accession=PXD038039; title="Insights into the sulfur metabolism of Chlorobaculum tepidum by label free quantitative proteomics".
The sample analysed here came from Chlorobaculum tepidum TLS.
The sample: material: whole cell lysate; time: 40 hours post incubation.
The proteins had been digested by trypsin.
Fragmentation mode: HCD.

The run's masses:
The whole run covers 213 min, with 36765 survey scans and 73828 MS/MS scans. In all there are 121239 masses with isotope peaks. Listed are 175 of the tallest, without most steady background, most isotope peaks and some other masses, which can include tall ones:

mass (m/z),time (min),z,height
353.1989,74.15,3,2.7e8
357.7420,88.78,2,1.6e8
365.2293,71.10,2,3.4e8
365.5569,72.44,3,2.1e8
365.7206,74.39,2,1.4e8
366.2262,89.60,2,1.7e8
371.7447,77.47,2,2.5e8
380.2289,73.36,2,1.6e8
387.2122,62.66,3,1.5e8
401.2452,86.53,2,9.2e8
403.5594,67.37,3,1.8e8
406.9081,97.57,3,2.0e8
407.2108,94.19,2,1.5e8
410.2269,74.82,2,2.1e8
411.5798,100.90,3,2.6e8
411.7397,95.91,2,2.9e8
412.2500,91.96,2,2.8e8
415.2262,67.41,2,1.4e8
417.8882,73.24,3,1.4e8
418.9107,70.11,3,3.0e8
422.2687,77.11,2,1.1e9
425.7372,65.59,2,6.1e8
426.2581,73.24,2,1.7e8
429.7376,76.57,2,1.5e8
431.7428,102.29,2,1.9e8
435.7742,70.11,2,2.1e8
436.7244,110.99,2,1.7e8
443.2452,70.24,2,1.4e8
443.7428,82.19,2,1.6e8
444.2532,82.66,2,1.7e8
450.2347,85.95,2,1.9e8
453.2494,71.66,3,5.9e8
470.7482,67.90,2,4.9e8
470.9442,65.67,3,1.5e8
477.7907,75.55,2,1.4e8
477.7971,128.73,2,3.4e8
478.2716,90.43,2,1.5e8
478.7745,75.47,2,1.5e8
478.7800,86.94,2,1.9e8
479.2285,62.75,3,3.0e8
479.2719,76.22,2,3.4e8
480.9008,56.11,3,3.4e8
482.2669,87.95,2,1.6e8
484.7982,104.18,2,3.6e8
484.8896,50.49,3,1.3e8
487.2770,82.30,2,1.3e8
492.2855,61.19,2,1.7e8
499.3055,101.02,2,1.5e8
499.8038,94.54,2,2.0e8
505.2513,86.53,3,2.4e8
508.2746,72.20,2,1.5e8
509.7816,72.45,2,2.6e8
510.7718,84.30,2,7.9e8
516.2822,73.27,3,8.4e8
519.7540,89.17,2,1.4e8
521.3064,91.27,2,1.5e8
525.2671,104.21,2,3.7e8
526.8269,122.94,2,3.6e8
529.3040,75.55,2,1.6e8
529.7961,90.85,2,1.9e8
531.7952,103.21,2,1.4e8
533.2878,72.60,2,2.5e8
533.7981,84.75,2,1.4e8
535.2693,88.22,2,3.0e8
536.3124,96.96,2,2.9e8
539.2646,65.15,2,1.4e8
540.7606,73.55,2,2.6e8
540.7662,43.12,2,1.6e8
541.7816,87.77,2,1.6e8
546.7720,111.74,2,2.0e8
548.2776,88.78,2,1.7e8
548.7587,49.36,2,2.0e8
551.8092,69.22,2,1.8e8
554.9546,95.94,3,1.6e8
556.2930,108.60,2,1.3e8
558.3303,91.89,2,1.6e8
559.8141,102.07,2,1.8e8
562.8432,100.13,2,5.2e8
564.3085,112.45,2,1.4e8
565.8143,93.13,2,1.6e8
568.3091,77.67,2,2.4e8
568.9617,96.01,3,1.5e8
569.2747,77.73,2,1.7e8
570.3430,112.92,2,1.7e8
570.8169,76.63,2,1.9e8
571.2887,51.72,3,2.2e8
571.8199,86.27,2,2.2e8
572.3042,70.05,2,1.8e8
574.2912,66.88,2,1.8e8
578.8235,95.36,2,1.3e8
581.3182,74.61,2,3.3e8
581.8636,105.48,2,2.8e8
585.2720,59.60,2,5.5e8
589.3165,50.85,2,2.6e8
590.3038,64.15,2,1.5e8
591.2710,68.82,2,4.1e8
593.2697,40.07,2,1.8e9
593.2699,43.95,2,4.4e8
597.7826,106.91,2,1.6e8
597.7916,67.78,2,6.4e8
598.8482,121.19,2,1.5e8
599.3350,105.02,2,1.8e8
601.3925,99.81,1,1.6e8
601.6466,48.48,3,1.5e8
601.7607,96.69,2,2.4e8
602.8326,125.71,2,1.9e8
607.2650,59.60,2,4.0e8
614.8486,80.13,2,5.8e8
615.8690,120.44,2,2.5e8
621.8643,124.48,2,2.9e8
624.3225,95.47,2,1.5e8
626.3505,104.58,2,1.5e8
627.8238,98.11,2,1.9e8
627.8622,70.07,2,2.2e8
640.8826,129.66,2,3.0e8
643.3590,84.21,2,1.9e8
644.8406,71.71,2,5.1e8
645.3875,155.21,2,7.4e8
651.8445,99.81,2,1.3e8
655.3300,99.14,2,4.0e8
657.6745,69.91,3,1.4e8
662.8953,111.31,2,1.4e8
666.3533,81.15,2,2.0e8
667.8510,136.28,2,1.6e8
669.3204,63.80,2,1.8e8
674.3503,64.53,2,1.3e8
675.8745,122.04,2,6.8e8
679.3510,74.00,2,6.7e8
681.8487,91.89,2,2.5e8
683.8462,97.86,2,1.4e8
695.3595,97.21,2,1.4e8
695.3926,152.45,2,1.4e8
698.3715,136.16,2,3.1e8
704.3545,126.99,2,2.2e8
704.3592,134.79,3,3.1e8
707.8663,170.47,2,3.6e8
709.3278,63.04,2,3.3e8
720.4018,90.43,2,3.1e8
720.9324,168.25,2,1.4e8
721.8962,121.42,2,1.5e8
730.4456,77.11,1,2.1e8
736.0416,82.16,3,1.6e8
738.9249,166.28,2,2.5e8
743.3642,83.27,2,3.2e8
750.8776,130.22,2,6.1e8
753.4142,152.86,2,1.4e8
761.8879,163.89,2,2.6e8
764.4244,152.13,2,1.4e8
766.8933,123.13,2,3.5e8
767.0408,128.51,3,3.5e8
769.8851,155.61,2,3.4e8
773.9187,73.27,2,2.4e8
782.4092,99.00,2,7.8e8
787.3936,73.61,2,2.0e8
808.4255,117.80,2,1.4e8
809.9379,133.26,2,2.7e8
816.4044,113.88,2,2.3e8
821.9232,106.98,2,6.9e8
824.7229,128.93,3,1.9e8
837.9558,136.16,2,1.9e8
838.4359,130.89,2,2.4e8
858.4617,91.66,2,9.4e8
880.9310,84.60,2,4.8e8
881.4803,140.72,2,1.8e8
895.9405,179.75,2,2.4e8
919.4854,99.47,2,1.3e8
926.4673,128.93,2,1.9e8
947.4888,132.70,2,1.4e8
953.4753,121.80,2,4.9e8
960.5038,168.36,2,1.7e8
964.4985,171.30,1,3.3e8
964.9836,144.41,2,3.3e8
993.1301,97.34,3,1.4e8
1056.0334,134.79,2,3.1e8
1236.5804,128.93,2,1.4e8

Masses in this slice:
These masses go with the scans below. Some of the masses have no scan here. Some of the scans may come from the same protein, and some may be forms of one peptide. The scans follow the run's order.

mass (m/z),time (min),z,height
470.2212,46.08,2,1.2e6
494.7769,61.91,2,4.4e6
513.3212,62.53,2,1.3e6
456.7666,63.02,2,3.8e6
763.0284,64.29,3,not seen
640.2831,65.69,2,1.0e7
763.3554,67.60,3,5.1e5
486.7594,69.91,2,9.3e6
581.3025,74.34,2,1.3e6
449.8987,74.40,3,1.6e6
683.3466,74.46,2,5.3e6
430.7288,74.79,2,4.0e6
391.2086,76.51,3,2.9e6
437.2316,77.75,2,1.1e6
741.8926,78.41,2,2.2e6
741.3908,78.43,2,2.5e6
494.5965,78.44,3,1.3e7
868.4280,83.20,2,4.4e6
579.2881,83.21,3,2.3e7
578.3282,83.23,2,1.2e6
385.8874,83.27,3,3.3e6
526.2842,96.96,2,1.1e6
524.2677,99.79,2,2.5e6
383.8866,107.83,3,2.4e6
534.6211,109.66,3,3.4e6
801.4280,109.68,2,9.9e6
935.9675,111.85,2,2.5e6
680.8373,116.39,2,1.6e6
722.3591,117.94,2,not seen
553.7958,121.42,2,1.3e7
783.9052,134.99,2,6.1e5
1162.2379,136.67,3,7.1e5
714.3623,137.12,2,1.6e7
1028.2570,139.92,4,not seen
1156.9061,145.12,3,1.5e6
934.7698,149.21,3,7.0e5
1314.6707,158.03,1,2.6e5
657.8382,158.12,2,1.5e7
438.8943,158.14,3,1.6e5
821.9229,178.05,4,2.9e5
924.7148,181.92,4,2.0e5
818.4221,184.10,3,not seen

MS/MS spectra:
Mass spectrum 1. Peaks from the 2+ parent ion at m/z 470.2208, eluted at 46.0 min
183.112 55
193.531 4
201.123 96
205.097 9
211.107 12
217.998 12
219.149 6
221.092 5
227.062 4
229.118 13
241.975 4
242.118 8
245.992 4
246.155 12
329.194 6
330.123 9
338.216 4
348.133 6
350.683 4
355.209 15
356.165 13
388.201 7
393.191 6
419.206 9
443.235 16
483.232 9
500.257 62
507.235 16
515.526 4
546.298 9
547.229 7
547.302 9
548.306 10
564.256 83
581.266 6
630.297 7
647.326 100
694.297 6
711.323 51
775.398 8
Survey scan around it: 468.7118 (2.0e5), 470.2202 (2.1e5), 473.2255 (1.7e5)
Likeliest peptide: EVFGNM(+15.99)AR, probability 99%
Protein: Type III pantothenate kinase (coaX, Q8KCK7)
Assigned peaks: 201.123 a2 | 205.097 internal FG | 211.107 b2-H2O | 229.118 b2 | 246.155 y2 | 329.194 y3-CH4SO | 356.165 y6++ | 393.191 y3 | 443.235 y4-CH4SO | 500.257 y5-CH4SO | 507.235 y4 | 547.229 y5-NH3 | 564.256 y5 | 647.326 y6-CH4SO | 711.323 y6

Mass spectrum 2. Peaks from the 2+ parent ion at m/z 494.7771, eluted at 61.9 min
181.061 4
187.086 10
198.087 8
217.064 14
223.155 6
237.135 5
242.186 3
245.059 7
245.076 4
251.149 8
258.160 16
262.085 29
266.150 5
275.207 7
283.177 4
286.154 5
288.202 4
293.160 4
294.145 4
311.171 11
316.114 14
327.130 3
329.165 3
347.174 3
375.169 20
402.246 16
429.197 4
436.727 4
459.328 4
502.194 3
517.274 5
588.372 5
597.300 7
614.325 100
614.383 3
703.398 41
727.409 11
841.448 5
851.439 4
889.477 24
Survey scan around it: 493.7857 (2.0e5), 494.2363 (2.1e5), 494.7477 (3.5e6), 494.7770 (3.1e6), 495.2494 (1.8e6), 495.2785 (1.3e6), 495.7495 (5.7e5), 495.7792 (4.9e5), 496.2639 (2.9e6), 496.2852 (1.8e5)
Likeliest peptide: VWDEALKK, probability 99%
Protein: Vitamin B12-dependent ribonucleotide reductase (CT0578, Q8KEV4)
Assigned peaks: 258.160 a2 | 275.207 y2 | 286.154 b2 | 316.114 internal DEA | 429.197 internal DEAL | 436.727 y7-NH3++ | 459.328 y4 | 502.194 internal WDEA | 588.372 y5 | 703.398 y6 | 889.477 y7
Looks chimeric with: M(+15.99)NIPDNLR, charge 2, m/z 494.75; its peaks: 262.085 b2 | 288.202 y2 | 375.169 b3 | 402.246 y3 | 517.274 y4 | 614.325 y5 | 727.409 y6 | 841.448 y7

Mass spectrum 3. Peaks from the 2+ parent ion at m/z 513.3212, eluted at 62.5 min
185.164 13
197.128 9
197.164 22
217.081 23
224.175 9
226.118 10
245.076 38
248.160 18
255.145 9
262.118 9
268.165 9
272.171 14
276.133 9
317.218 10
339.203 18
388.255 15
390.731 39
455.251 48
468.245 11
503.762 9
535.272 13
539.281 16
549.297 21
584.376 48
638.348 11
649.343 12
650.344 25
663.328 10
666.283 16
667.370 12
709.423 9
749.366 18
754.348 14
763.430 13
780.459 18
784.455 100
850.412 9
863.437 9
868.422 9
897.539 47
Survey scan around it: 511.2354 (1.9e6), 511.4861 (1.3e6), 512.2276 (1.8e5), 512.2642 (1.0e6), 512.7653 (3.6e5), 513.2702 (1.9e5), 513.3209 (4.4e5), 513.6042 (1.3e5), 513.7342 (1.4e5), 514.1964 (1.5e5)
Likeliest peptide: KIAEPVAAVK, probability 99%
Protein: TonB C-terminal domain-containing protein (CT0635, Q8KEQ1)
Assigned peaks: 224.175 b2-H2O | 268.165 internal PVA | 317.218 y3 | 339.203 internal PVAA | 388.255 y4 | 390.731 b8++ | 584.376 y6 | 709.423 b7 | 763.430 b8-NH3 | 780.459 b8 | 784.455 y8 | 897.539 y9

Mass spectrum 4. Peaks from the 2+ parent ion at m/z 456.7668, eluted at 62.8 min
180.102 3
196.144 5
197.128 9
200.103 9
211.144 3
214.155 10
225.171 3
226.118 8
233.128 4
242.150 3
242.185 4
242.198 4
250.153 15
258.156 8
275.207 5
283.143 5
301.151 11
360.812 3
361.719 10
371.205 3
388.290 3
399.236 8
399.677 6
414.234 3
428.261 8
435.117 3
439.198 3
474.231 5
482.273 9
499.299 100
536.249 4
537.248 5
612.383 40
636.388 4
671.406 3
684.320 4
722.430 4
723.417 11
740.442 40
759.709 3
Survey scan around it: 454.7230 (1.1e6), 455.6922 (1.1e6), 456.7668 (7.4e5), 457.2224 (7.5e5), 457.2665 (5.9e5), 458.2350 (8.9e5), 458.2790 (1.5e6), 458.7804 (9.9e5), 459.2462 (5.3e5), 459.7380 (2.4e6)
Likeliest peptide: TAQLPQVR, probability 90%
Protein: Type III pantothenate kinase (coaX, Q8KCK7)
Assigned peaks: 200.103 internal AQ | 211.144 internal LP | 214.155 internal QL-CO | 226.118 internal PQ | 242.150 internal QL | 250.153 y4++ | 283.143 b3-H2O | 301.151 b3 | 414.234 b4 | 482.273 y4-NH3 | 499.299 y4 | 612.383 y5 | 723.417 y6-NH3 | 740.442 y6

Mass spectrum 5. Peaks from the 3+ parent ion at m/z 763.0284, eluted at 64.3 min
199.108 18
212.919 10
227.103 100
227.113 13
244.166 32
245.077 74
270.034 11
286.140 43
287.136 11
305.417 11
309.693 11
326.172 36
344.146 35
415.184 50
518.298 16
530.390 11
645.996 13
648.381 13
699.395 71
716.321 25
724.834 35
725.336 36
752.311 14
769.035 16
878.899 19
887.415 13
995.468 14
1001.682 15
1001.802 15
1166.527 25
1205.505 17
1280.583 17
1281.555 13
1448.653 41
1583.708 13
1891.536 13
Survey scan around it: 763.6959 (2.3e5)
Likeliest peptide: AVDEVPEVPANGNGNGSGNGHAPK, probability 90%
Protein: Vitamin B12-dependent ribonucleotide reductase (CT0578, Q8KEV4)
Assigned peaks: 244.166 y2 | 286.140 b3 | 326.172 internal EVP | 344.146 internal VDE | 415.184 b4 | 716.321 y16-NH3++ | 724.834 y16++ | 725.336 y16++ iso1 | 878.899 y19-NH3++ | 887.415 y19++ | 995.468 y11 | 1166.527 y13 | 1280.583 y14 | 1448.653 y16

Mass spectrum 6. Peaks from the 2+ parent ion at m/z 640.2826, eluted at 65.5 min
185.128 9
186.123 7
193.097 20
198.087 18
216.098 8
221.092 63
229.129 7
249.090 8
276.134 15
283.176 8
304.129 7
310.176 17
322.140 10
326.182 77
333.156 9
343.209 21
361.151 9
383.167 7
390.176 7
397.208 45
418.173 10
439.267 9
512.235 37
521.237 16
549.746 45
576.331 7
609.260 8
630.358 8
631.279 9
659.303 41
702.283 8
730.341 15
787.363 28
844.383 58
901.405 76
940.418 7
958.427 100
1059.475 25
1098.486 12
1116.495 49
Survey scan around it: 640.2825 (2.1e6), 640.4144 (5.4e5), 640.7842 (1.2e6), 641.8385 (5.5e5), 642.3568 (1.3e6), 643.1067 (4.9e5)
Likeliest peptide: YGTGGGGAFDSYK, probability 99%
Protein: TonB C-terminal domain-containing protein (CT0635, Q8KEQ1)
Assigned peaks: 193.097 a2 | 198.087 internal GTG-H2O | 216.098 internal GTG | 221.092 b2 | 276.134 internal GAF | 304.129 b3-H2O | 310.176 y2 | 322.140 b3 | 333.156 internal GGAF | 361.151 b4-H2O | 397.208 y3 | 418.173 b5-H2O | 512.235 y4 | 521.237 y11-H2O++ | 549.746 y12-H2O++ | 631.279 precursor-H2O++ | 659.303 y5 | 730.341 y6 | 787.363 y7 | 844.383 y8 | 901.405 y9 | 940.418 y10-H2O | 958.427 y10 | 1059.475 y11 | 1098.486 y12-H2O | 1116.495 y12

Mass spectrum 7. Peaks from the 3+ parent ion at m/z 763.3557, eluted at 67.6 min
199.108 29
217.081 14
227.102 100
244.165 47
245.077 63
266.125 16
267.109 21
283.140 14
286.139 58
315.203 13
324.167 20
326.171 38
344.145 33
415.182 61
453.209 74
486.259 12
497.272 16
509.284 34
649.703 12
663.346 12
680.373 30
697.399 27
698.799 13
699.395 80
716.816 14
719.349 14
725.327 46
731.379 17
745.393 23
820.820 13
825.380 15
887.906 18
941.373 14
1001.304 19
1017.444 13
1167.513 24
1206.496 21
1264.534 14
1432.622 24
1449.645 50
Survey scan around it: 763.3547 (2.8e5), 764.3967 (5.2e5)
Compared with scan 5, the neutral mass is about 0.98 Da heavier. The peaks in common include scan 5's b3, b4 and y2. Shifted by that mass, divided by the ion's charge: that scan's y13 to 1167.513, y16 to 1449.645, y16++ to 725.327, y19++ to 887.906.
Likeliest peptide: AVDEVPEVPANGNGNGSGN(+0.98)GHAPK, probability 80%
Protein: Vitamin B12-dependent ribonucleotide reductase (CT0578, Q8KEV4), if the peptide is right
Assigned peaks: 244.165 y2 | 266.125 internal GHA | 283.140 internal PAN | 286.139 b3 | 315.203 y3 | 326.171 internal EVP | 344.145 internal VDE | 415.182 b4 | 509.284 y5 | 716.816 y16-NH3++ | 725.327 y16++ | 825.380 y9 | 887.906 y19++ | 1167.513 y13 | 1264.534 y14-NH3 | 1432.622 y16-NH3 | 1449.645 y16

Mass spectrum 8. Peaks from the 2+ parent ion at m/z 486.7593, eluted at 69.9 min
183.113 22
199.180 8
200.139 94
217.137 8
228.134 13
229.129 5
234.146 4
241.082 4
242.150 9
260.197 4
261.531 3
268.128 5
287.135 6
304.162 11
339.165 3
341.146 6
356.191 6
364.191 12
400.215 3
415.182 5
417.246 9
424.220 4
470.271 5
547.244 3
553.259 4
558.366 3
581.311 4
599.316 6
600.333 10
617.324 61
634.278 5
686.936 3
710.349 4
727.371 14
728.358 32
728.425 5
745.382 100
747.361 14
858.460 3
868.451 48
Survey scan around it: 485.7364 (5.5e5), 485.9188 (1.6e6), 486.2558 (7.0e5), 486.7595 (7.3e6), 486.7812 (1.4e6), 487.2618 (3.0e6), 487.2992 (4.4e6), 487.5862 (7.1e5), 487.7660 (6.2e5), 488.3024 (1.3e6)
Likeliest peptide: NLQEALER, probability 99%
Protein: TonB C-terminal domain-containing protein (CT0635, Q8KEQ1)
Assigned peaks: 200.139 a2 | 228.134 b2 | 242.150 internal LQ | 287.135 y2-NH3 | 304.162 y2 | 339.165 b3-NH3 | 356.191 b3 | 364.191 y6-H2O++ | 400.215 y3-NH3 | 417.246 y3 | 470.271 y4-H2O | 599.316 y5-H2O | 617.324 y5 | 727.371 y6-H2O | 728.358 y6-NH3 | 745.382 y6 | 858.460 y7

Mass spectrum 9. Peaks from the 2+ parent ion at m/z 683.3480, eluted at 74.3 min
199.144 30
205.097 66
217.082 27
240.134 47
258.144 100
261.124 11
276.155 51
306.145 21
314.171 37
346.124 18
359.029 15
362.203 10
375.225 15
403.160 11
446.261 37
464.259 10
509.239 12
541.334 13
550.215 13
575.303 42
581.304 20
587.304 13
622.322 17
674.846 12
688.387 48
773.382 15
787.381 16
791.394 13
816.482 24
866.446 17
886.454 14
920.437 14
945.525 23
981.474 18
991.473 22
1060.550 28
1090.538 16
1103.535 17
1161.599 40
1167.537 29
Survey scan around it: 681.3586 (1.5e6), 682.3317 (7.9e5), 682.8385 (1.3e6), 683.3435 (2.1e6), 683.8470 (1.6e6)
Likeliest peptide: GFTDEKIEAVEK, probability 99%
Protein: Vitamin B12-dependent ribonucleotide reductase (CT0578, Q8KEV4)
Assigned peaks: 205.097 b2 | 217.082 internal TD | 258.144 y2-H2O | 276.155 y2 | 306.145 b3 | 346.124 internal TDE | 375.225 y3 | 403.160 b4-H2O | 446.261 y4 | 464.259 y8-H2O++ | 550.215 b5 | 575.303 y5 | 581.304 y10++ | 688.387 y6 | 773.382 b7-H2O | 791.394 b7 | 816.482 y7 | 920.437 b8 | 945.525 y8 | 991.473 b9 | 1060.550 y9 | 1090.538 b10 | 1161.599 y10
Looks chimeric with: VVDADGSVLM(+15.99)SQK, charge 2, m/z 682.84; its peaks: 199.144 b2 | 314.171 b3 | 362.203 y3 | 509.239 y4 | 622.322 y5

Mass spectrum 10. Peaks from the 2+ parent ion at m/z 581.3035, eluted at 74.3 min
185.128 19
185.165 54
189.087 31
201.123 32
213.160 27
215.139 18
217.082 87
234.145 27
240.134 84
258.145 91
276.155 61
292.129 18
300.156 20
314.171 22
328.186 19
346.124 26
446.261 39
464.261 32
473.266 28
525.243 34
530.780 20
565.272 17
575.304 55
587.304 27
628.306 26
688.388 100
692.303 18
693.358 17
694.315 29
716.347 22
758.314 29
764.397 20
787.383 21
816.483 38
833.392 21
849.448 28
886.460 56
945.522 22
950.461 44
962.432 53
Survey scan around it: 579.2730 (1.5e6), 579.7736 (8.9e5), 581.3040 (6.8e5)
Compared with scan 9, this peptide measures about 204.09 Da lighter. The peaks in common include that scan's y2, y4, y5, y6, y7 and y8. Shifted by that mass: scan 9's b5 to 346.124 (b3 here), b7 to 587.304 (b5 here), b8 to 716.347 (b6 here), b9 to 787.383 (b7 here), b10 to 886.460 (b8 here).
Likeliest peptide: TDEKIEAVEK, probability 99%
Protein: Vitamin B12-dependent ribonucleotide reductase (CT0578, Q8KEV4)
Assigned peaks: 189.087 a2 | 217.082 b2 | 258.145 y2-H2O | 276.155 y2 | 300.156 internal EAV | 314.171 internal IEA | 346.124 b3 | 446.261 y4 | 464.261 y8-H2O++ | 473.266 y8++ | 530.780 y9++ | 575.304 y5 | 587.304 b5 | 688.388 y6 | 716.347 b6 | 787.383 b7 | 816.483 y7 | 886.460 b8 | 945.522 y8

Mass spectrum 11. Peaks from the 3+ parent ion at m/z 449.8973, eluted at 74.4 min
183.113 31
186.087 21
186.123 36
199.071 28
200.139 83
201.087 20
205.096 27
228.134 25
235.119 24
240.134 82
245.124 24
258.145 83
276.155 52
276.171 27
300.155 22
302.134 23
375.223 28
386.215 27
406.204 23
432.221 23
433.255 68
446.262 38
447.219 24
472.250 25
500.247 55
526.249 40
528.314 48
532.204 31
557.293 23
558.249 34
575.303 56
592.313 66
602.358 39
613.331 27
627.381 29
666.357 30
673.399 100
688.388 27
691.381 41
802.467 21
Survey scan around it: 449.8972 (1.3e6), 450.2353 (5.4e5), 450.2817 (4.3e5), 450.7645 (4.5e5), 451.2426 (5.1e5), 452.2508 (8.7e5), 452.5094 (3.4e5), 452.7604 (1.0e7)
Likeliest peptide: GFT(-18.01)DEKIEAVEK, probability 35%; or GFTD(-18.01)EKIEAVEK, probability 35%; or GFTDE(-18.01)KIEAVEK, probability 15%
Protein: Vitamin B12-dependent ribonucleotide reductase (CT0578, Q8KEV4)
Assigned peaks, taking the likeliest candidate: 205.096 b2 | 258.145 y2-H2O | 276.155 y2 | 300.155 internal EAV | 375.223 y3 | 446.262 y4 | 532.204 b5 | 557.293 y5-H2O | 575.303 y5 | 688.388 y6

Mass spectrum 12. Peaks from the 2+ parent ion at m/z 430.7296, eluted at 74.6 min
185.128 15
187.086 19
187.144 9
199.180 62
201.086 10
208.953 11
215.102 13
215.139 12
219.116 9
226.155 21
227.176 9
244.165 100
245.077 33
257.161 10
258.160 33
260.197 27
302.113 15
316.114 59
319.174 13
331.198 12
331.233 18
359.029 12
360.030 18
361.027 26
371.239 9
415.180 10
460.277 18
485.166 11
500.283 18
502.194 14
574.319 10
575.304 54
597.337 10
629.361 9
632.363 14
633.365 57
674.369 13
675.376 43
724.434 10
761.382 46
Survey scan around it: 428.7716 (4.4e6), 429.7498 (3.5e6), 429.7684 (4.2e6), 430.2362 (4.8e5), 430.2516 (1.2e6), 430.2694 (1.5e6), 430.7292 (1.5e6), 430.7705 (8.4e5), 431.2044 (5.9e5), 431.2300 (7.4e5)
Against scan 2, this peptide measures about 128.10 Da lighter. Moved by the same mass: scan 2's y4 to 331.233 (y3 here), y5 to 460.277 (y4 here), y6 to 575.304 (y5 here), y7 to 761.382 (y6 here).
Likeliest peptide: VWDEALK, probability 99%
Protein: Vitamin B12-dependent ribonucleotide reductase (CT0578, Q8KEV4)
Assigned peaks: 258.160 a2 | 260.197 y2 | 316.114 internal DEA | 331.233 y3 | 460.277 y4 | 502.194 internal WDEA | 575.304 y5 | 761.382 y6

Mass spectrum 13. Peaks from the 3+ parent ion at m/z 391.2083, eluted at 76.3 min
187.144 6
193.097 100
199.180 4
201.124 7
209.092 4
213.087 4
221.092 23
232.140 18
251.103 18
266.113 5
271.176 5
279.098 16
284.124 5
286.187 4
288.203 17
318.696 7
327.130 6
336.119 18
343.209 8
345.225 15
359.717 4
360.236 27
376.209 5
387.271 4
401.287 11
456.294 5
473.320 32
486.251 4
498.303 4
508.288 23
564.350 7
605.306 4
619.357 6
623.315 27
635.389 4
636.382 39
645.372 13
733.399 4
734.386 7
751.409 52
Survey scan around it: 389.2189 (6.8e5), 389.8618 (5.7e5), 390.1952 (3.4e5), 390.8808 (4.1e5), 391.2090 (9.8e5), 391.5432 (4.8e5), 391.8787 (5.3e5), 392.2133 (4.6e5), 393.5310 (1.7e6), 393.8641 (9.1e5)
Likeliest peptide: SIGYDYLGRK, probability 99%
Protein: Vitamin B12-dependent ribonucleotide reductase (CT0578, Q8KEV4)
Assigned peaks: 201.124 b2 | 286.187 y2-NH3 | 318.696 y5++ | 336.119 internal GYD | 343.209 y3-NH3 | 360.236 y3 | 376.209 y6++ | 456.294 y4-NH3 | 473.320 y4 | 486.251 y8++ | 619.357 y5-NH3 | 636.382 y5 | 733.399 y6-H2O | 734.386 y6-NH3 | 751.409 y6

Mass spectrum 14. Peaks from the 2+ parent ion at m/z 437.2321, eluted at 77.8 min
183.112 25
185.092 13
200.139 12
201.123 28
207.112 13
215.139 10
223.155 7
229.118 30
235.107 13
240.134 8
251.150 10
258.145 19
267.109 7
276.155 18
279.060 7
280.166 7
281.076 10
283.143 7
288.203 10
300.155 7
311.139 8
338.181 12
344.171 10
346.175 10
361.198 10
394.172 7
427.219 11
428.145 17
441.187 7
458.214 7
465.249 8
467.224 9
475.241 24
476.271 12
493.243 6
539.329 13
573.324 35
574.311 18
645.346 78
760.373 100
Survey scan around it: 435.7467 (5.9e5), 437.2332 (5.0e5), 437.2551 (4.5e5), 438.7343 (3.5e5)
Likeliest peptide: IDAVNWR, probability 99%
Protein: Amidohydrolase-related domain-containing protein (CT1115, Q8KDD9)
Assigned peaks: 201.123 a2 | 229.118 b2 | 300.155 b3 | 344.171 y2-NH3 | 361.198 y2 | 458.214 y3-NH3 | 475.241 y3 | 574.311 y4 | 645.346 y5 | 760.373 y6

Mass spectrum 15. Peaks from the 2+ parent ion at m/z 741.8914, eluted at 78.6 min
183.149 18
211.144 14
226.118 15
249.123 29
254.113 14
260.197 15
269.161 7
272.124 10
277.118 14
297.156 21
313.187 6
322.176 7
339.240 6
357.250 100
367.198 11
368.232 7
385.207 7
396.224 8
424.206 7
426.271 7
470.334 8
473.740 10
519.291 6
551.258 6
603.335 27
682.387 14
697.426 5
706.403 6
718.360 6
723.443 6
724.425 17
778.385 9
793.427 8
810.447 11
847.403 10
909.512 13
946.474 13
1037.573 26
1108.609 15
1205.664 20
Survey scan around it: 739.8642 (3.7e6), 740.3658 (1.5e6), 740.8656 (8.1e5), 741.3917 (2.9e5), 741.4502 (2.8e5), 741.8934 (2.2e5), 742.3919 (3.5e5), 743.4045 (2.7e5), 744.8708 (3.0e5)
Likeliest peptide: FEPAGAVQGHEVIK as its M+1 isotope, probability 99%
Protein: Vitamin B12-dependent ribonucleotide reductase (CT0578, Q8KEV4)
Assigned peaks: 226.118 internal PAG | 249.123 a2 | 260.197 y2 | 277.118 b2 | 297.156 internal PAGA | 396.224 internal PAGAV | 519.291 y10++ | 603.335 y12++ | 682.387 y6 | 793.427 y7-NH3 | 810.447 y7 | 909.512 y8 | 1037.573 y10 | 1108.609 y11 | 1205.664 y12

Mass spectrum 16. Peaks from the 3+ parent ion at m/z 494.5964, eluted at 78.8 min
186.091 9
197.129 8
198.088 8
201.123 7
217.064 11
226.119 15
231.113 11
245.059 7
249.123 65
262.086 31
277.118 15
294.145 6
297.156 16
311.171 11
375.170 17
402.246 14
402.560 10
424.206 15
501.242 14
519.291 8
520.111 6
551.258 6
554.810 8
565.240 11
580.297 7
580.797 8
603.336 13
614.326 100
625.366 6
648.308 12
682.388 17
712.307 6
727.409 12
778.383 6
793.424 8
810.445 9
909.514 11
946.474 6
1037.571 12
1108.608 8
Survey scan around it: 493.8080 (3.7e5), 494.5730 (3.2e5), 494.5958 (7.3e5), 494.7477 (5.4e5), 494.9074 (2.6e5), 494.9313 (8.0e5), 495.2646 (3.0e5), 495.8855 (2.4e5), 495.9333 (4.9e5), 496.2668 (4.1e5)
Likeliest peptide: FEPAGAVQGHEVIK, probability 99%
Protein: Vitamin B12-dependent ribonucleotide reductase (CT0578, Q8KEV4)
Assigned peaks: 226.119 internal PAG | 249.123 a2 | 277.118 b2 | 297.156 internal PAGA | 402.560 y12+++ | 519.291 y10++ | 554.810 y11++ | 603.336 y12++ | 625.366 y5 | 682.388 y6 | 793.424 y7-NH3 | 810.445 y7 | 909.514 y8 | 1037.571 y10 | 1108.608 y11

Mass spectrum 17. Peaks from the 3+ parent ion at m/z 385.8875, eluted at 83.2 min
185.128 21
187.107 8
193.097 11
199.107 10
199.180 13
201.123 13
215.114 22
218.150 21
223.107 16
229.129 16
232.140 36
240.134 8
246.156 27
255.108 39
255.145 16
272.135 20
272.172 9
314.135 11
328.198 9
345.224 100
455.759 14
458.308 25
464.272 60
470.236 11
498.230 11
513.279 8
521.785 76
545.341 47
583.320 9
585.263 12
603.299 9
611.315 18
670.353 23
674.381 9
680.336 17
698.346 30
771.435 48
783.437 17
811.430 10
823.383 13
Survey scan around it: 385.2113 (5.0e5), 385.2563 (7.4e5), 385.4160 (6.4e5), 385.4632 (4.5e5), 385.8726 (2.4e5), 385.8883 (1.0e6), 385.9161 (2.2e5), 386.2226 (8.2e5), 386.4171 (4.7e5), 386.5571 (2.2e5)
Likeliest peptide: IDRPESLLGR, probability 99%
Protein: Type III pantothenate kinase (coaX, Q8KCK7)
Assigned peaks: 201.123 a2 | 215.114 y2-NH3 | 232.140 y2 | 272.135 internal DR | 314.135 internal PES | 328.198 y3-NH3 | 345.224 y3 | 455.759 y8-NH3++ | 458.308 y4 | 464.272 y8++ | 470.236 internal RPES | 498.230 internal DRPE | 521.785 y9++ | 545.341 y5 | 583.320 a5 | 611.315 b5 | 670.353 a6 | 674.381 y6 | 680.336 b6-H2O | 698.346 b6 | 771.435 y7 | 783.437 a7 | 811.430 b7

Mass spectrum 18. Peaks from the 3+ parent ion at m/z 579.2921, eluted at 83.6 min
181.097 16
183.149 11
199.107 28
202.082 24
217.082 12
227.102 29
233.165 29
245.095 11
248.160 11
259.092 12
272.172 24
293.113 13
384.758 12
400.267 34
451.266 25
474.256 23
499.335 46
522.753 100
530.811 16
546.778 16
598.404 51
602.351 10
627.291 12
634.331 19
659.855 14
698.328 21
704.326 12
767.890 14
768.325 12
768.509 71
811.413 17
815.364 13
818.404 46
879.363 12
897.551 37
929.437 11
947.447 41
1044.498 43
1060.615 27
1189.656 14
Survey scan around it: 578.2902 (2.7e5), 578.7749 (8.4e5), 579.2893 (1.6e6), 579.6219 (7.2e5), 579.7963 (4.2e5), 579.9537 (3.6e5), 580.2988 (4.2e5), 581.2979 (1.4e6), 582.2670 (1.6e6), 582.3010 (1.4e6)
Likeliest peptide: NSSEEEYEGLVVKPR, probability 90%
Protein: Vitamin B12-dependent ribonucleotide reductase (CT0578, Q8KEV4)
Assigned peaks: 202.082 b2 | 217.082 internal SE | 259.092 internal EE | 272.172 y2 | 293.113 internal EY | 384.758 y7++ | 400.267 y3 | 499.335 y4 | 530.811 y9++ | 598.404 y5 | 659.855 y11++ | 767.890 y13++ | 768.509 y7 | 811.413 y14++ | 897.551 y8 | 1060.615 y9 | 1189.656 y10

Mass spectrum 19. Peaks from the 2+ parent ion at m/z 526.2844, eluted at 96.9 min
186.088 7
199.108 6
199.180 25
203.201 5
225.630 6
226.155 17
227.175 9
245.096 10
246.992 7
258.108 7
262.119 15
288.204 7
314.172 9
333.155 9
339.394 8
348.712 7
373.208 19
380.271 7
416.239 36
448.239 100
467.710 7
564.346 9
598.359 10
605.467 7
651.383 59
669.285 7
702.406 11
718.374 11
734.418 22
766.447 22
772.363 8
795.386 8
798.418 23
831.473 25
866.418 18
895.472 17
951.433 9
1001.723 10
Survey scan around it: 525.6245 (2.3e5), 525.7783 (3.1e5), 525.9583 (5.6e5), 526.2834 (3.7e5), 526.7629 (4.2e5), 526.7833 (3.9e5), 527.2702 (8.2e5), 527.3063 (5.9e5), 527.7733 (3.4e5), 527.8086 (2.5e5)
Likeliest peptide: GVPM(+15.99)SYILR, probability 99%
Protein: Vitamin B12-dependent ribonucleotide reductase (CT0578, Q8KEV4)
Assigned peaks: 226.155 a3 | 288.204 y2 | 416.239 y7-CH4SO++ | 448.239 y7++ | 564.346 y4 | 651.383 y5 | 734.418 y6-CH4SO | 798.418 y6 | 831.473 y7-CH4SO | 895.472 y7

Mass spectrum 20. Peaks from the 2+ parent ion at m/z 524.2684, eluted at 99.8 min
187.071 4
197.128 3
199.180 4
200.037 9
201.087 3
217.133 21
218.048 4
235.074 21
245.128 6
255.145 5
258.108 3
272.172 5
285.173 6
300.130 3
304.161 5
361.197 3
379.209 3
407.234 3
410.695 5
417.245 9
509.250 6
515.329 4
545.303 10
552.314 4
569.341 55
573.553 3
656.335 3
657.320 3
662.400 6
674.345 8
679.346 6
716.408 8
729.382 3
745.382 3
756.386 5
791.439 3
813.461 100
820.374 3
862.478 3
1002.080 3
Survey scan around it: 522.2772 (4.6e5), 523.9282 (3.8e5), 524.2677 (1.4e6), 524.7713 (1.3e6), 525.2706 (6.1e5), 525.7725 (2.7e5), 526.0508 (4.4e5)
Likeliest peptide: SM(+15.99)PFPSLPR, probability 99%
Protein: TonB C-terminal domain-containing protein (CT0635, Q8KEQ1)
Assigned peaks: 217.133 internal PF-CO | 235.074 b2 | 245.128 internal PF | 255.145 y2-NH3 | 272.172 y2 | 285.173 y5++ | 407.234 y7++ | 552.314 y5-NH3 | 569.341 y5 | 716.408 y6 | 813.461 y7
Looks chimeric with: QLHFPDSAEQLER, charge 3, m/z 523.93; its peaks: 304.161 y2 | 379.209 b3 | 417.245 y3 | 545.303 y4 | 674.345 y5 | 745.382 y6

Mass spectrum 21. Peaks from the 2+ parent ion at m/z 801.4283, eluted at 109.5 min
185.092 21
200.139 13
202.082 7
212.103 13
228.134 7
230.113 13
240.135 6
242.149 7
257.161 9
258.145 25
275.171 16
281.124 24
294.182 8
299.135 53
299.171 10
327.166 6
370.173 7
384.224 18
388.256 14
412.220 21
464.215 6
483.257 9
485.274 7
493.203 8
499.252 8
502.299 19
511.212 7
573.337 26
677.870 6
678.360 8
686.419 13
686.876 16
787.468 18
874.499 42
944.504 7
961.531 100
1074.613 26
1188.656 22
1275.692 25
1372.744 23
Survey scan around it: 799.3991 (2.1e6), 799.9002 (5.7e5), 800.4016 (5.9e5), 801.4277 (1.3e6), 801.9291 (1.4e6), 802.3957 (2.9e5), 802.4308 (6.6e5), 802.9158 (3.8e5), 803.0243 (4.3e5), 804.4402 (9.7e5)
Likeliest peptide: SAAPSNLSSTLANLQK, probability 99%
Protein: TonB C-terminal domain-containing protein (CT0635, Q8KEQ1)
Assigned peaks: 185.092 internal PS | 200.139 internal NL-CO | 202.082 internal SN | 212.103 b3-H2O | 228.134 internal NL | 230.113 b3 | 240.135 internal AAP | 242.149 internal LQ | 257.161 y2-H2O | 258.145 y2-NH3 | 275.171 y2 | 281.124 internal PSN-H2O | 299.135 internal PSN | 299.171 a4 | 327.166 b4 | 370.173 internal APSN | 388.256 y3 | 412.220 internal PSNL | 485.274 y4-NH3 | 499.252 internal PSNLS | 502.299 y4 | 511.212 b6-NH3 | 573.337 y5 | 677.870 y13-H2O++ | 678.360 y13-NH3++ | 686.419 y6 | 686.876 y13++ | 787.468 y7 | 874.499 y8 | 944.504 y9-NH3 | 961.531 y9 | 1074.613 y10 | 1188.656 y11 | 1275.692 y12 | 1372.744 y13

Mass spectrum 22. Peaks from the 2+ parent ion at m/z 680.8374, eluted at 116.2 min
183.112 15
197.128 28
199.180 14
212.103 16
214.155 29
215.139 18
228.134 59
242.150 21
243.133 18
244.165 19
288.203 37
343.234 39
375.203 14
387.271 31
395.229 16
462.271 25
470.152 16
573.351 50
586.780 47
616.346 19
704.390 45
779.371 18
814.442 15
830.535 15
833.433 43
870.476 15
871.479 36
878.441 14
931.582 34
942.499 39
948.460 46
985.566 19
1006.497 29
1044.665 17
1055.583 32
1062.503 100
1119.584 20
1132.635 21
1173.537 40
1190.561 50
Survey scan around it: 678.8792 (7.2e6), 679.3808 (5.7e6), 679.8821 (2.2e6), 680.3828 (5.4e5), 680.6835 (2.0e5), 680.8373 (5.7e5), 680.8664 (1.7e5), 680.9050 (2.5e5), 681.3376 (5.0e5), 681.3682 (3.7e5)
Likeliest peptide: AVQNDEMWVLR, probability 99%
Protein: Vitamin B12-dependent ribonucleotide reductase (CT0578, Q8KEV4)
Assigned peaks: 228.134 internal VQ | 288.203 y2 | 387.271 y3 | 573.351 y4 | 586.780 y9-H2O++ | 704.390 y5 | 833.433 y6 | 948.460 y7 | 1062.503 y8 | 1173.537 y9-NH3 | 1190.561 y9
Looks chimeric with: QLIGAVTNM(+15.99)IER, charge 2, m/z 680.87; its peaks: 242.150 b2 | 779.371 y6 | 878.441 y7 | 1006.497 y9 | 1119.584 y10

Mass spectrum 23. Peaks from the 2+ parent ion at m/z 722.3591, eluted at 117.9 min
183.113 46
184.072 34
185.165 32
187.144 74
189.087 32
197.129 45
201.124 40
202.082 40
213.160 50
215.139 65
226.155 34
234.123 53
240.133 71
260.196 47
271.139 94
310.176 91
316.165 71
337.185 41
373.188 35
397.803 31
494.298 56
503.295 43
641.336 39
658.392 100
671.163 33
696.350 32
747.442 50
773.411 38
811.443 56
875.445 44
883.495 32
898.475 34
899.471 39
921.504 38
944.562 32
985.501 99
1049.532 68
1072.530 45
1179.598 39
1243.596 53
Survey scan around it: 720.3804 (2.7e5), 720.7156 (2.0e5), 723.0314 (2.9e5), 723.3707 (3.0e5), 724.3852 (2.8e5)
Likeliest peptide: LSGGGSSSGLM(+15.99)SFLK, probability 99%
Protein: Vitamin B12-dependent ribonucleotide reductase (CT0578, Q8KEV4)
Assigned peaks: 183.113 b2-H2O | 184.072 internal SGG-H2O | 201.124 b2 | 202.082 internal SGG | 240.133 b3-H2O | 260.196 y2 | 494.298 y4 | 641.336 y5 | 747.442 y7-CH4SO | 811.443 y7 | 898.475 y8 | 921.504 y9-CH4SO | 985.501 y9 | 1072.530 y10 | 1179.598 y13-CH4SO | 1243.596 y13

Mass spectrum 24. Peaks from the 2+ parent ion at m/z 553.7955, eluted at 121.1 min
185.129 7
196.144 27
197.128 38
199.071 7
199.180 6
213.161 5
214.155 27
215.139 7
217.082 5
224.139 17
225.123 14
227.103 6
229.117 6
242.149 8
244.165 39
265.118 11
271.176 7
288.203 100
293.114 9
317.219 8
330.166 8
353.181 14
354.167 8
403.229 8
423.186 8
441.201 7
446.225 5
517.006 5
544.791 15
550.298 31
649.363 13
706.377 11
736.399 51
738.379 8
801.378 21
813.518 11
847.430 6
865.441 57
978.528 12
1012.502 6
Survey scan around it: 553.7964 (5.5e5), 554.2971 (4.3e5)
Likeliest peptide: QLESVFDIR, probability 99%
Protein: Vitamin B12-dependent ribonucleotide reductase (CT0578, Q8KEV4)
Assigned peaks: 199.071 internal ES-H2O | 214.155 a2 | 217.082 internal ES | 224.139 b2-H2O | 225.123 b2-NH3 | 229.117 internal DI | 242.149 b2 | 271.176 y2-NH3 | 288.203 y2 | 330.166 internal LES | 353.181 b3-H2O | 354.167 b3-NH3 | 403.229 y3 | 441.201 b4-NH3 | 544.791 precursor-H2O++ | 550.298 y4 | 649.363 y5 | 736.399 y6 | 801.378 b7-H2O | 847.430 y7-H2O | 865.441 y7 | 978.528 y8

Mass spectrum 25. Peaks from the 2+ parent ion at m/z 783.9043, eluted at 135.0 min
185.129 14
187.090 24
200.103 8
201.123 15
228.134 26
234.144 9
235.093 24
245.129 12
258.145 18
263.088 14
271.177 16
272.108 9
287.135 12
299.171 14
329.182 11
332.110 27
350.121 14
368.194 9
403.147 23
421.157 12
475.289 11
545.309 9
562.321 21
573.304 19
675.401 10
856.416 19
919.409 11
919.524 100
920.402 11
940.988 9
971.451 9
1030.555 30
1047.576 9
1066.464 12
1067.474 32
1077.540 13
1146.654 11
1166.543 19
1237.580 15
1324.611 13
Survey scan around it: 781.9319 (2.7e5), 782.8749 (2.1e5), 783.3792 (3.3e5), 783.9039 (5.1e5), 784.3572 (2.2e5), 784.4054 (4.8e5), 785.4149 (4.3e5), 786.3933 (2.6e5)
Likeliest peptide: MMSAVQPFISGAISK, probability 99%
Protein: Vitamin B12-dependent ribonucleotide reductase (CT0578, Q8KEV4)
Assigned peaks: 185.129 internal AI | 201.123 internal IS | 228.134 internal VQ | 234.144 y2 | 235.093 a2 | 245.129 internal PF | 258.145 internal SAV | 263.088 b2 | 299.171 internal AVQ | 329.182 internal ISGA | 332.110 b3-H2O | 350.121 b3 | 403.147 b4-H2O | 421.157 b4 | 475.289 y5 | 562.321 y6 | 573.304 internal PFISGA | 675.401 y7 | 919.524 y9 | 1030.555 y10-NH3 | 1047.576 y10 | 1146.654 y11

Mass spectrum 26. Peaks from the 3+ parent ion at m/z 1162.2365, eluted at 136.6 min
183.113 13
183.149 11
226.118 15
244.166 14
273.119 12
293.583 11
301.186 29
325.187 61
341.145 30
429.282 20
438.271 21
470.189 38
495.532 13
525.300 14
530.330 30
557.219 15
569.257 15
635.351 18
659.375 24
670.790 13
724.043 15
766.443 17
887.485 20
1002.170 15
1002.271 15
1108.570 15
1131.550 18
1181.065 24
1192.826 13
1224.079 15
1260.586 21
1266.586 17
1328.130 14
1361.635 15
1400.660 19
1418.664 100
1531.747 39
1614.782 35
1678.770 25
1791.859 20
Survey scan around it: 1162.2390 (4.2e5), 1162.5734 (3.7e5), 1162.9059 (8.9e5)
Likeliest peptide: LSQPLNISNASPQDEVIM(+15.99)LGTEEDLDETKGPK, probability 90%
Protein: Vitamin B12-dependent ribonucleotide reductase (CT0578, Q8KEV4)
Assigned peaks: 183.113 b2-H2O | 226.118 internal QP | 244.166 y2 | 273.119 internal SNA | 301.186 y3 | 325.187 internal PLN | 341.145 internal PQD | 429.282 y4 | 438.271 internal PLNI | 470.189 internal PQDE | 525.300 internal PLNIS | 530.330 y5 | 569.257 internal PQDEV | 635.351 b6-H2O | 659.375 y6 | 766.443 b7 | 887.485 y8 | 1108.570 b11-NH3 | 1131.550 y10 | 1224.079 y22++ | 1260.586 y11 | 1361.635 y12 | 1400.660 y13-H2O | 1418.664 y13 | 1531.747 y14 | 1614.782 y15-CH4SO | 1678.770 y15 | 1791.859 y16

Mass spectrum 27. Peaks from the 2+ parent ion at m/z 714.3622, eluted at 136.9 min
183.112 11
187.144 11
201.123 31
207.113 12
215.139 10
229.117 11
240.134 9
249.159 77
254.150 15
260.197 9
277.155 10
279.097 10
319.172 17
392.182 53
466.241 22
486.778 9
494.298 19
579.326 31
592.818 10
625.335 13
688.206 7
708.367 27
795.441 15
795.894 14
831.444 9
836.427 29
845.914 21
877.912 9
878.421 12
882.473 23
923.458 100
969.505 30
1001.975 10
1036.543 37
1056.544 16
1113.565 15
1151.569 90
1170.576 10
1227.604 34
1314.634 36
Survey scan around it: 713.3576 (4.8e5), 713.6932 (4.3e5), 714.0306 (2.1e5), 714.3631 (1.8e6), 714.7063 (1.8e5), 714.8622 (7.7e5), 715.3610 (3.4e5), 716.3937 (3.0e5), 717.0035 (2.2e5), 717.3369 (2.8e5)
Compared with scan 23, the neutral mass is about 15.99 Da lighter. The peaks in common include scan 23's b2, y2 and y4. Shifted by that mass: that scan's y5 to 625.335, y7 to 795.441, y8 to 882.473, y9 to 969.505, y10 to 1056.544.
Likeliest peptide: LSGGGSSSGLMSFLK, probability 99%
Protein: Vitamin B12-dependent ribonucleotide reductase (CT0578, Q8KEV4)
Assigned peaks: 183.112 b2-H2O | 201.123 b2 | 240.134 b3-H2O | 260.197 y2 | 494.298 y4 | 625.335 y5 | 795.441 y7 | 882.473 y8 | 969.505 y9 | 1056.544 y10 | 1113.565 y11 | 1170.576 y12 | 1227.604 y13 | 1314.634 y14

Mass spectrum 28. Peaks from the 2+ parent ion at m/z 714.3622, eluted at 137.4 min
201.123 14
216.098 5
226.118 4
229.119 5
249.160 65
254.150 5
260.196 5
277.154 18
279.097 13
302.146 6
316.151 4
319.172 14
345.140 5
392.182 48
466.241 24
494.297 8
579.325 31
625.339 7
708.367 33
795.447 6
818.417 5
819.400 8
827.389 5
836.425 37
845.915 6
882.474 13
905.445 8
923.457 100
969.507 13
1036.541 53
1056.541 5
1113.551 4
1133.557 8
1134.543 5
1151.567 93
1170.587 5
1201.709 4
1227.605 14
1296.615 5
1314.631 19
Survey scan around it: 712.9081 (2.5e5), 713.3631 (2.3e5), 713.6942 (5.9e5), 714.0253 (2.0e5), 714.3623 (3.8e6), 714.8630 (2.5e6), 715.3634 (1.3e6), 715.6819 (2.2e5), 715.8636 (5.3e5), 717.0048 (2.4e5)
Same precursor as scan 27. The peaks in common include scan 27's y7, y8, y9, y10, y11, y12, y13 and y14.
Likeliest peptide: LSGGGSSSGLMSFLK, probability 99%
Protein: Vitamin B12-dependent ribonucleotide reductase (CT0578, Q8KEV4)
Assigned peaks: 201.123 b2 | 260.196 y2 | 494.297 y4 | 625.339 y5 | 795.447 y7 | 882.474 y8 | 969.507 y9 | 1056.541 y10 | 1113.551 y11 | 1170.587 y12 | 1227.605 y13 | 1296.615 y14-H2O | 1314.631 y14
Looks chimeric with: LYDLSQELFSGR, charge 2, m/z 714.36; its peaks: 277.154 b2 | 319.172 y3 | 392.182 b3 | 466.241 y4 | 579.325 y5 | 708.367 y6 | 836.425 y7 | 923.457 y8 | 1036.541 y9 | 1151.567 y10

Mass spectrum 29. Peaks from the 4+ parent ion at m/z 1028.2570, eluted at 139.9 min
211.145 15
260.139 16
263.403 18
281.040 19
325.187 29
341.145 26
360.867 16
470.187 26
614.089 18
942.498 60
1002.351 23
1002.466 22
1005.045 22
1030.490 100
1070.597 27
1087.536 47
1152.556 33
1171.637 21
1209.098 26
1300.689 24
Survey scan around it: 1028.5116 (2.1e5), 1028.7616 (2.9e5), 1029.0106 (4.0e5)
Likeliest peptide: LSQPLNISNASPQDEVIMLGTEEDLDETKGPKEVQER, probability 60%
Protein: Vitamin B12-dependent ribonucleotide reductase (CT0578, Q8KEV4), if the peptide is right
Assigned peaks: 211.145 internal PL | 325.187 internal PLN | 341.145 internal PQD | 470.187 internal PQDE | 942.498 y8 | 1030.490 y18++ | 1070.597 y9 | 1152.556 y20++ | 1171.637 y10 | 1209.098 y21++ | 1300.689 y11

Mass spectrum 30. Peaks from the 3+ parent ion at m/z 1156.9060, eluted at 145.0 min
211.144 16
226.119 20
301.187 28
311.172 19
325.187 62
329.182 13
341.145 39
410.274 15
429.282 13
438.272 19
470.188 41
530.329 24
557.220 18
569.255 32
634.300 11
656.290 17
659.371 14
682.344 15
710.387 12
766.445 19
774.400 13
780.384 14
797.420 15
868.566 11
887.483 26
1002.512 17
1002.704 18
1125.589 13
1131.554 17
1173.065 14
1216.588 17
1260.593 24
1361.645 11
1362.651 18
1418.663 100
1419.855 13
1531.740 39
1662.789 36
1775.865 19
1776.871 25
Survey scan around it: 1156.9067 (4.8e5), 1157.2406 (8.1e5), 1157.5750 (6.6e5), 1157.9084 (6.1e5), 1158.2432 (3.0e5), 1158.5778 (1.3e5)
Compared with scan 26, the neutral mass is about 15.99 Da lighter. The peaks in common include scan 26's y5, y6, y8, y10, y11, y12, y13 and y14. Shifted by that mass: scan 26's y15 to 1662.789, y16 to 1775.865.
Likeliest peptide: LSQPLNISNASPQDEVIMLGTEEDLDETKGPK, probability 99%
Protein: Vitamin B12-dependent ribonucleotide reductase (CT0578, Q8KEV4)
Assigned peaks: 211.144 internal PL | 226.119 internal QP | 301.187 y3 | 311.172 b3-H2O | 325.187 internal PLN | 329.182 b3 | 341.145 internal PQD | 429.282 y4 | 438.272 internal PLNI | 470.188 internal PQDE | 530.329 y5 | 569.255 internal PQDEV | 659.371 y6 | 682.344 internal PQDEVI | 766.445 b7 | 774.400 y7 | 887.483 y8 | 1002.512 y9 | 1125.589 b11 | 1131.554 y10 | 1260.593 y11 | 1361.645 y12 | 1362.651 y12 iso1 | 1418.663 y13 | 1531.740 y14 | 1662.789 y15 | 1775.865 y16 | 1776.871 y16 iso1

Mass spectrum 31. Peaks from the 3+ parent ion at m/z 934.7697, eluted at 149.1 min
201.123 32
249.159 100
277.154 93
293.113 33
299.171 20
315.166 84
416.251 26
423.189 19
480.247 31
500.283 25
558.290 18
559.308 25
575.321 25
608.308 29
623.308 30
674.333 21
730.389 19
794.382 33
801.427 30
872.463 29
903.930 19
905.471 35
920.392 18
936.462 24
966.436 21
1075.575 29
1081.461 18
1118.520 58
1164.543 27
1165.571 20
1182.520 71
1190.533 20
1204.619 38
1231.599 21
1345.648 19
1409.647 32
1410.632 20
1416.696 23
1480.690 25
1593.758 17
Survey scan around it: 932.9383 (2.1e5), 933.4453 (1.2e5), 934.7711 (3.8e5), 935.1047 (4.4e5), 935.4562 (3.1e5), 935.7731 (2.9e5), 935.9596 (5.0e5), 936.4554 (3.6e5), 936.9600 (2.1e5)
Likeliest peptide: TVNMPSSATTAEIGDVYEAAWQSM(+15.99)VK, probability 90%
Protein: Vitamin B12-dependent ribonucleotide reductase (CT0578, Q8KEV4)
Assigned peaks: 201.123 b2 | 315.166 b3 | 416.251 y4-CH4SO | 480.247 y4 | 608.308 y5 | 730.389 y6-CH4SO | 794.382 y6 | 801.427 y7-CH4SO | 872.463 y8-CH4SO | 936.462 y8 | 1190.533 b12

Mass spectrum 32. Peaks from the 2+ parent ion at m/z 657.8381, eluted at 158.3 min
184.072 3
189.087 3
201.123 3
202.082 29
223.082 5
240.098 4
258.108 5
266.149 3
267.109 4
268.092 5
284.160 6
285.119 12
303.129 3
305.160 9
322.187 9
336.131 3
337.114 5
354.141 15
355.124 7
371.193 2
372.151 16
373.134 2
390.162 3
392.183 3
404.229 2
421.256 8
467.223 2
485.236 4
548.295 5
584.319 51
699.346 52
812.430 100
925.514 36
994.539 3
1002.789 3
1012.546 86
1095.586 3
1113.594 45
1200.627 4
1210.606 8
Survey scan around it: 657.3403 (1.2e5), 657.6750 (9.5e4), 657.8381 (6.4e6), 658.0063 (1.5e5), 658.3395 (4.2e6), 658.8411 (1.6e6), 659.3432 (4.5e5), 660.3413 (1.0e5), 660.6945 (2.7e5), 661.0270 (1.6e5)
Likeliest peptide: NSTSILDYVFR, probability 99%
Protein: Vitamin B12-dependent ribonucleotide reductase (CT0578, Q8KEV4)
Assigned peaks: 184.072 b2-H2O | 189.087 internal ST | 201.123 internal SI | 202.082 b2 | 285.119 b3-H2O | 303.129 b3 | 305.160 y2-NH3 | 322.187 y2 | 372.151 b4-H2O | 373.134 b4-NH3 | 390.162 b4 | 392.183 internal LDY | 404.229 y3-NH3 | 421.256 y3 | 485.236 b5-H2O | 548.295 y9-H2O++ | 584.319 y4 | 699.346 y5 | 812.430 y6 | 925.514 y7 | 994.539 y8-H2O | 1012.546 y8 | 1095.586 y9-H2O | 1113.594 y9 | 1200.627 y10

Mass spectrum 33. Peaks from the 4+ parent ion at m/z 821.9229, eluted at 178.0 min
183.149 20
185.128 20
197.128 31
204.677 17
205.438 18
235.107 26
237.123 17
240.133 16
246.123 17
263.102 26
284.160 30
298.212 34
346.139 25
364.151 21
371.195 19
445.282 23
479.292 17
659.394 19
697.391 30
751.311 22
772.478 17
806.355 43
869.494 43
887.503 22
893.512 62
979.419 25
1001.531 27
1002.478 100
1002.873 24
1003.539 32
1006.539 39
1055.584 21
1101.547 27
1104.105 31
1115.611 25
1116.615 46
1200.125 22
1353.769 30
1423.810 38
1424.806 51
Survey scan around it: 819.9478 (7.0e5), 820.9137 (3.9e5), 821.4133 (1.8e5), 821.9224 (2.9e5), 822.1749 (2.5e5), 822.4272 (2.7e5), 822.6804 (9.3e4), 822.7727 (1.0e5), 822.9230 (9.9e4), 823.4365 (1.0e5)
Likeliest peptide: VFEM(+15.99)NNVEVPVSWSQVAADILAQKYFRK, probability 60%
Protein: Vitamin B12-dependent ribonucleotide reductase (CT0578, Q8KEV4), if the peptide is right
Assigned peaks: 751.311 b6 | 869.494 y6 | 979.419 b8 | 1055.584 y18++ | 1104.105 y19++ | 1423.810 y12 | 1424.806 y12 iso1

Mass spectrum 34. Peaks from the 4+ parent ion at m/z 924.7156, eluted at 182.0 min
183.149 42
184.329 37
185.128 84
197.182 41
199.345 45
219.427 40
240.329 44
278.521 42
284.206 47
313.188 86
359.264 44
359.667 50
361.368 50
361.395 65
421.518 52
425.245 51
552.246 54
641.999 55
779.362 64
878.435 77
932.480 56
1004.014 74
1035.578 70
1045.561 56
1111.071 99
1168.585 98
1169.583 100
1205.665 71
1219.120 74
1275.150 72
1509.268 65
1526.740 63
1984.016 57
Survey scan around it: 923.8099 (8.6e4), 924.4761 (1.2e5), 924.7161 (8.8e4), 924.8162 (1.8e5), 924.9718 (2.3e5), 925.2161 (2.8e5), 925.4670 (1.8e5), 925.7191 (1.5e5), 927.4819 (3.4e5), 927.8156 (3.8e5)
Likeliest peptide: ALQYGM(+15.99)PLEELVDSFTFTRFEPAGAVQGHEVIK, probability 60%
Protein: Vitamin B12-dependent ribonucleotide reductase (CT0578, Q8KEV4), if the peptide is right
Assigned peaks: 185.128 b2 | 313.188 b3 | 359.264 y3 | 1111.071 y20++ | 1168.585 y21++ | 1205.665 y12

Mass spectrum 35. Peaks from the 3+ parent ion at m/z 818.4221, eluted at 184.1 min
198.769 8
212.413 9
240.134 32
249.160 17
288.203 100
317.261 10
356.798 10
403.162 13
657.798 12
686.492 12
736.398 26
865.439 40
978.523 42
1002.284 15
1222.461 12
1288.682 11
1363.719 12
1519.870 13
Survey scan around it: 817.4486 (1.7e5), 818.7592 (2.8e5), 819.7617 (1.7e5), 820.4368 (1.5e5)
Relative to scan 24, this peptide measures about 1346.67 Da heavier. Recurring here: that scan's y2, y6, y7 and y8.
Likeliest peptide: GFTDEKIEAVEKQLESVFDIR, probability 90%
Protein: Vitamin B12-dependent ribonucleotide reductase (CT0578, Q8KEV4)
Assigned peaks: 288.203 y2 | 403.162 b4-H2O | 736.398 y6 | 865.439 y7 | 978.523 y8 | 1363.719 y11

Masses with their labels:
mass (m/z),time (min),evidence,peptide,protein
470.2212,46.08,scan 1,EVFGNM(+15.99)AR,coaX
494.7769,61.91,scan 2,VWDEALKK,Vitamin B12-dependent ribonucleotide reductase (Q8KEV4)
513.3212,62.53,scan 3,KIAEPVAAVK,TonB C-terminal domain-containing protein (Q8KEQ1)
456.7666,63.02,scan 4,TAQLPQVR,coaX
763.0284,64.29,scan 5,AVDEVPEVPANGNGNGSGNGHAPK,Vitamin B12-dependent ribonucleotide reductase (Q8KEV4)
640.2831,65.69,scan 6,YGTGGGGAFDSYK,TonB C-terminal domain-containing protein (Q8KEQ1)
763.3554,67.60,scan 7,AVDEVPEVPANGNGNGSGN(+0.98)GHAPK (uncertain),"Vitamin B12-dependent ribonucleotide reductase (Q8KEV4), if the peptide is right"
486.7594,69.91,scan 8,NLQEALER,TonB C-terminal domain-containing protein (Q8KEQ1)
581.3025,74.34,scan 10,TDEKIEAVEK,Vitamin B12-dependent ribonucleotide reductase (Q8KEV4)
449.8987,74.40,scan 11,GFT(-18.01)DEKIEAVEK (site uncertain),Vitamin B12-dependent ribonucleotide reductase (Q8KEV4)
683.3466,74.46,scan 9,GFTDEKIEAVEK,Vitamin B12-dependent ribonucleotide reductase (Q8KEV4)
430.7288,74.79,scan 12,VWDEALK,Vitamin B12-dependent ribonucleotide reductase (Q8KEV4)
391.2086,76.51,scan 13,SIGYDYLGRK,Vitamin B12-dependent ribonucleotide reductase (Q8KEV4)
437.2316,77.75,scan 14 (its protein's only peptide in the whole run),IDAVNWR,Amidohydrolase-related domain-containing protein (Q8KDD9) (rests on one peptide)
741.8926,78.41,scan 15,FEPAGAVQGHEVIK as its M+1 isotope,Vitamin B12-dependent ribonucleotide reductase (Q8KEV4)
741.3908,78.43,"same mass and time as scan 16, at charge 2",FEPAGAVQGHEVIK,Vitamin B12-dependent ribonucleotide reductase (Q8KEV4)
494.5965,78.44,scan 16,FEPAGAVQGHEVIK,Vitamin B12-dependent ribonucleotide reductase (Q8KEV4)
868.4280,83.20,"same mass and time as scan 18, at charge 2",NSSEEEYEGLVVKPR,Vitamin B12-dependent ribonucleotide reductase (Q8KEV4)
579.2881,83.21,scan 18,NSSEEEYEGLVVKPR,Vitamin B12-dependent ribonucleotide reductase (Q8KEV4)
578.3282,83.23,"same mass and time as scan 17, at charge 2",IDRPESLLGR,coaX
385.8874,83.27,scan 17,IDRPESLLGR,coaX
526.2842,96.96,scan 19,GVPM(+15.99)SYILR,Vitamin B12-dependent ribonucleotide reductase (Q8KEV4)
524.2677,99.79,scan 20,SM(+15.99)PFPSLPR,TonB C-terminal domain-containing protein (Q8KEQ1)
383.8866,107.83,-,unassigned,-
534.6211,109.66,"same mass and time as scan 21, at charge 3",SAAPSNLSSTLANLQK,TonB C-terminal domain-containing protein (Q8KEQ1)
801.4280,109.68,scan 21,SAAPSNLSSTLANLQK,TonB C-terminal domain-containing protein (Q8KEQ1)
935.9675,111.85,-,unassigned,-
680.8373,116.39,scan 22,AVQNDEMWVLR,Vitamin B12-dependent ribonucleotide reductase (Q8KEV4)
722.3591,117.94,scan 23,LSGGGSSSGLM(+15.99)SFLK,Vitamin B12-dependent ribonucleotide reductase (Q8KEV4)
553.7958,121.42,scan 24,QLESVFDIR,Vitamin B12-dependent ribonucleotide reductase (Q8KEV4)
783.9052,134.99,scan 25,MMSAVQPFISGAISK,Vitamin B12-dependent ribonucleotide reductase (Q8KEV4)
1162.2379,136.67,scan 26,LSQPLNISNASPQDEVIM(+15.99)LGTEEDLDETKGPK,Vitamin B12-dependent ribonucleotide reductase (Q8KEV4)
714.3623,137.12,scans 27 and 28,LSGGGSSSGLMSFLK,Vitamin B12-dependent ribonucleotide reductase (Q8KEV4)
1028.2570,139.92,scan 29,LSQPLNISNASPQDEVIMLGTEEDLDETKGPKEVQER (uncertain),"Vitamin B12-dependent ribonucleotide reductase (Q8KEV4), if the peptide is right"
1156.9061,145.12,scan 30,LSQPLNISNASPQDEVIMLGTEEDLDETKGPK,Vitamin B12-dependent ribonucleotide reductase (Q8KEV4)
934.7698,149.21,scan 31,TVNMPSSATTAEIGDVYEAAWQSM(+15.99)VK,Vitamin B12-dependent ribonucleotide reductase (Q8KEV4)
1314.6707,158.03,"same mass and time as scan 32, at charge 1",NSTSILDYVFR,Vitamin B12-dependent ribonucleotide reductase (Q8KEV4)
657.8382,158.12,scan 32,NSTSILDYVFR,Vitamin B12-dependent ribonucleotide reductase (Q8KEV4)
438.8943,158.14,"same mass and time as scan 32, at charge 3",NSTSILDYVFR,Vitamin B12-dependent ribonucleotide reductase (Q8KEV4)
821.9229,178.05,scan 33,VFEM(+15.99)NNVEVPVSWSQVAADILAQKYFRK (uncertain),"Vitamin B12-dependent ribonucleotide reductase (Q8KEV4), if the peptide is right"
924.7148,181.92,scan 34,ALQYGM(+15.99)PLEELVDSFTFTRFEPAGAVQGHEVIK (uncertain),"Vitamin B12-dependent ribonucleotide reductase (Q8KEV4), if the peptide is right"
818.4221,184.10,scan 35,GFTDEKIEAVEKQLESVFDIR,Vitamin B12-dependent ribonucleotide reductase (Q8KEV4)

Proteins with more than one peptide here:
- Scans 1, 4 and 17: 3 peptides of Type III pantothenate kinase (coaX, Q8KCK7). These scans cover residues 54-61 and 175-192 of its 270 residues.
- Scans 2, 5, 9, 10, 11, 12, 13, 15, 16, 18, 19, 22, 23, 24, 25, 26, 27, 28, 30, 31, 32 and 35: 17 peptides of Vitamin B12-dependent ribonucleotide reductase (CT0578, Q8KEV4). These scans cover residues 204-218, 308-316, 363-373, 573-587, 605-612, 710-730, 820-860, 871-902, 998-1032 and 1039-1062 of its 1129 residues. Scans 7, 29, 33 and 34 may belong here too.
- Scans 3, 6, 8, 20 and 21: 5 peptides of TonB C-terminal domain-containing protein (CT0635, Q8KEQ1). These scans cover residues 140-149, 179-186, 201-216, 239-251 and 314-322 of its 342 residues.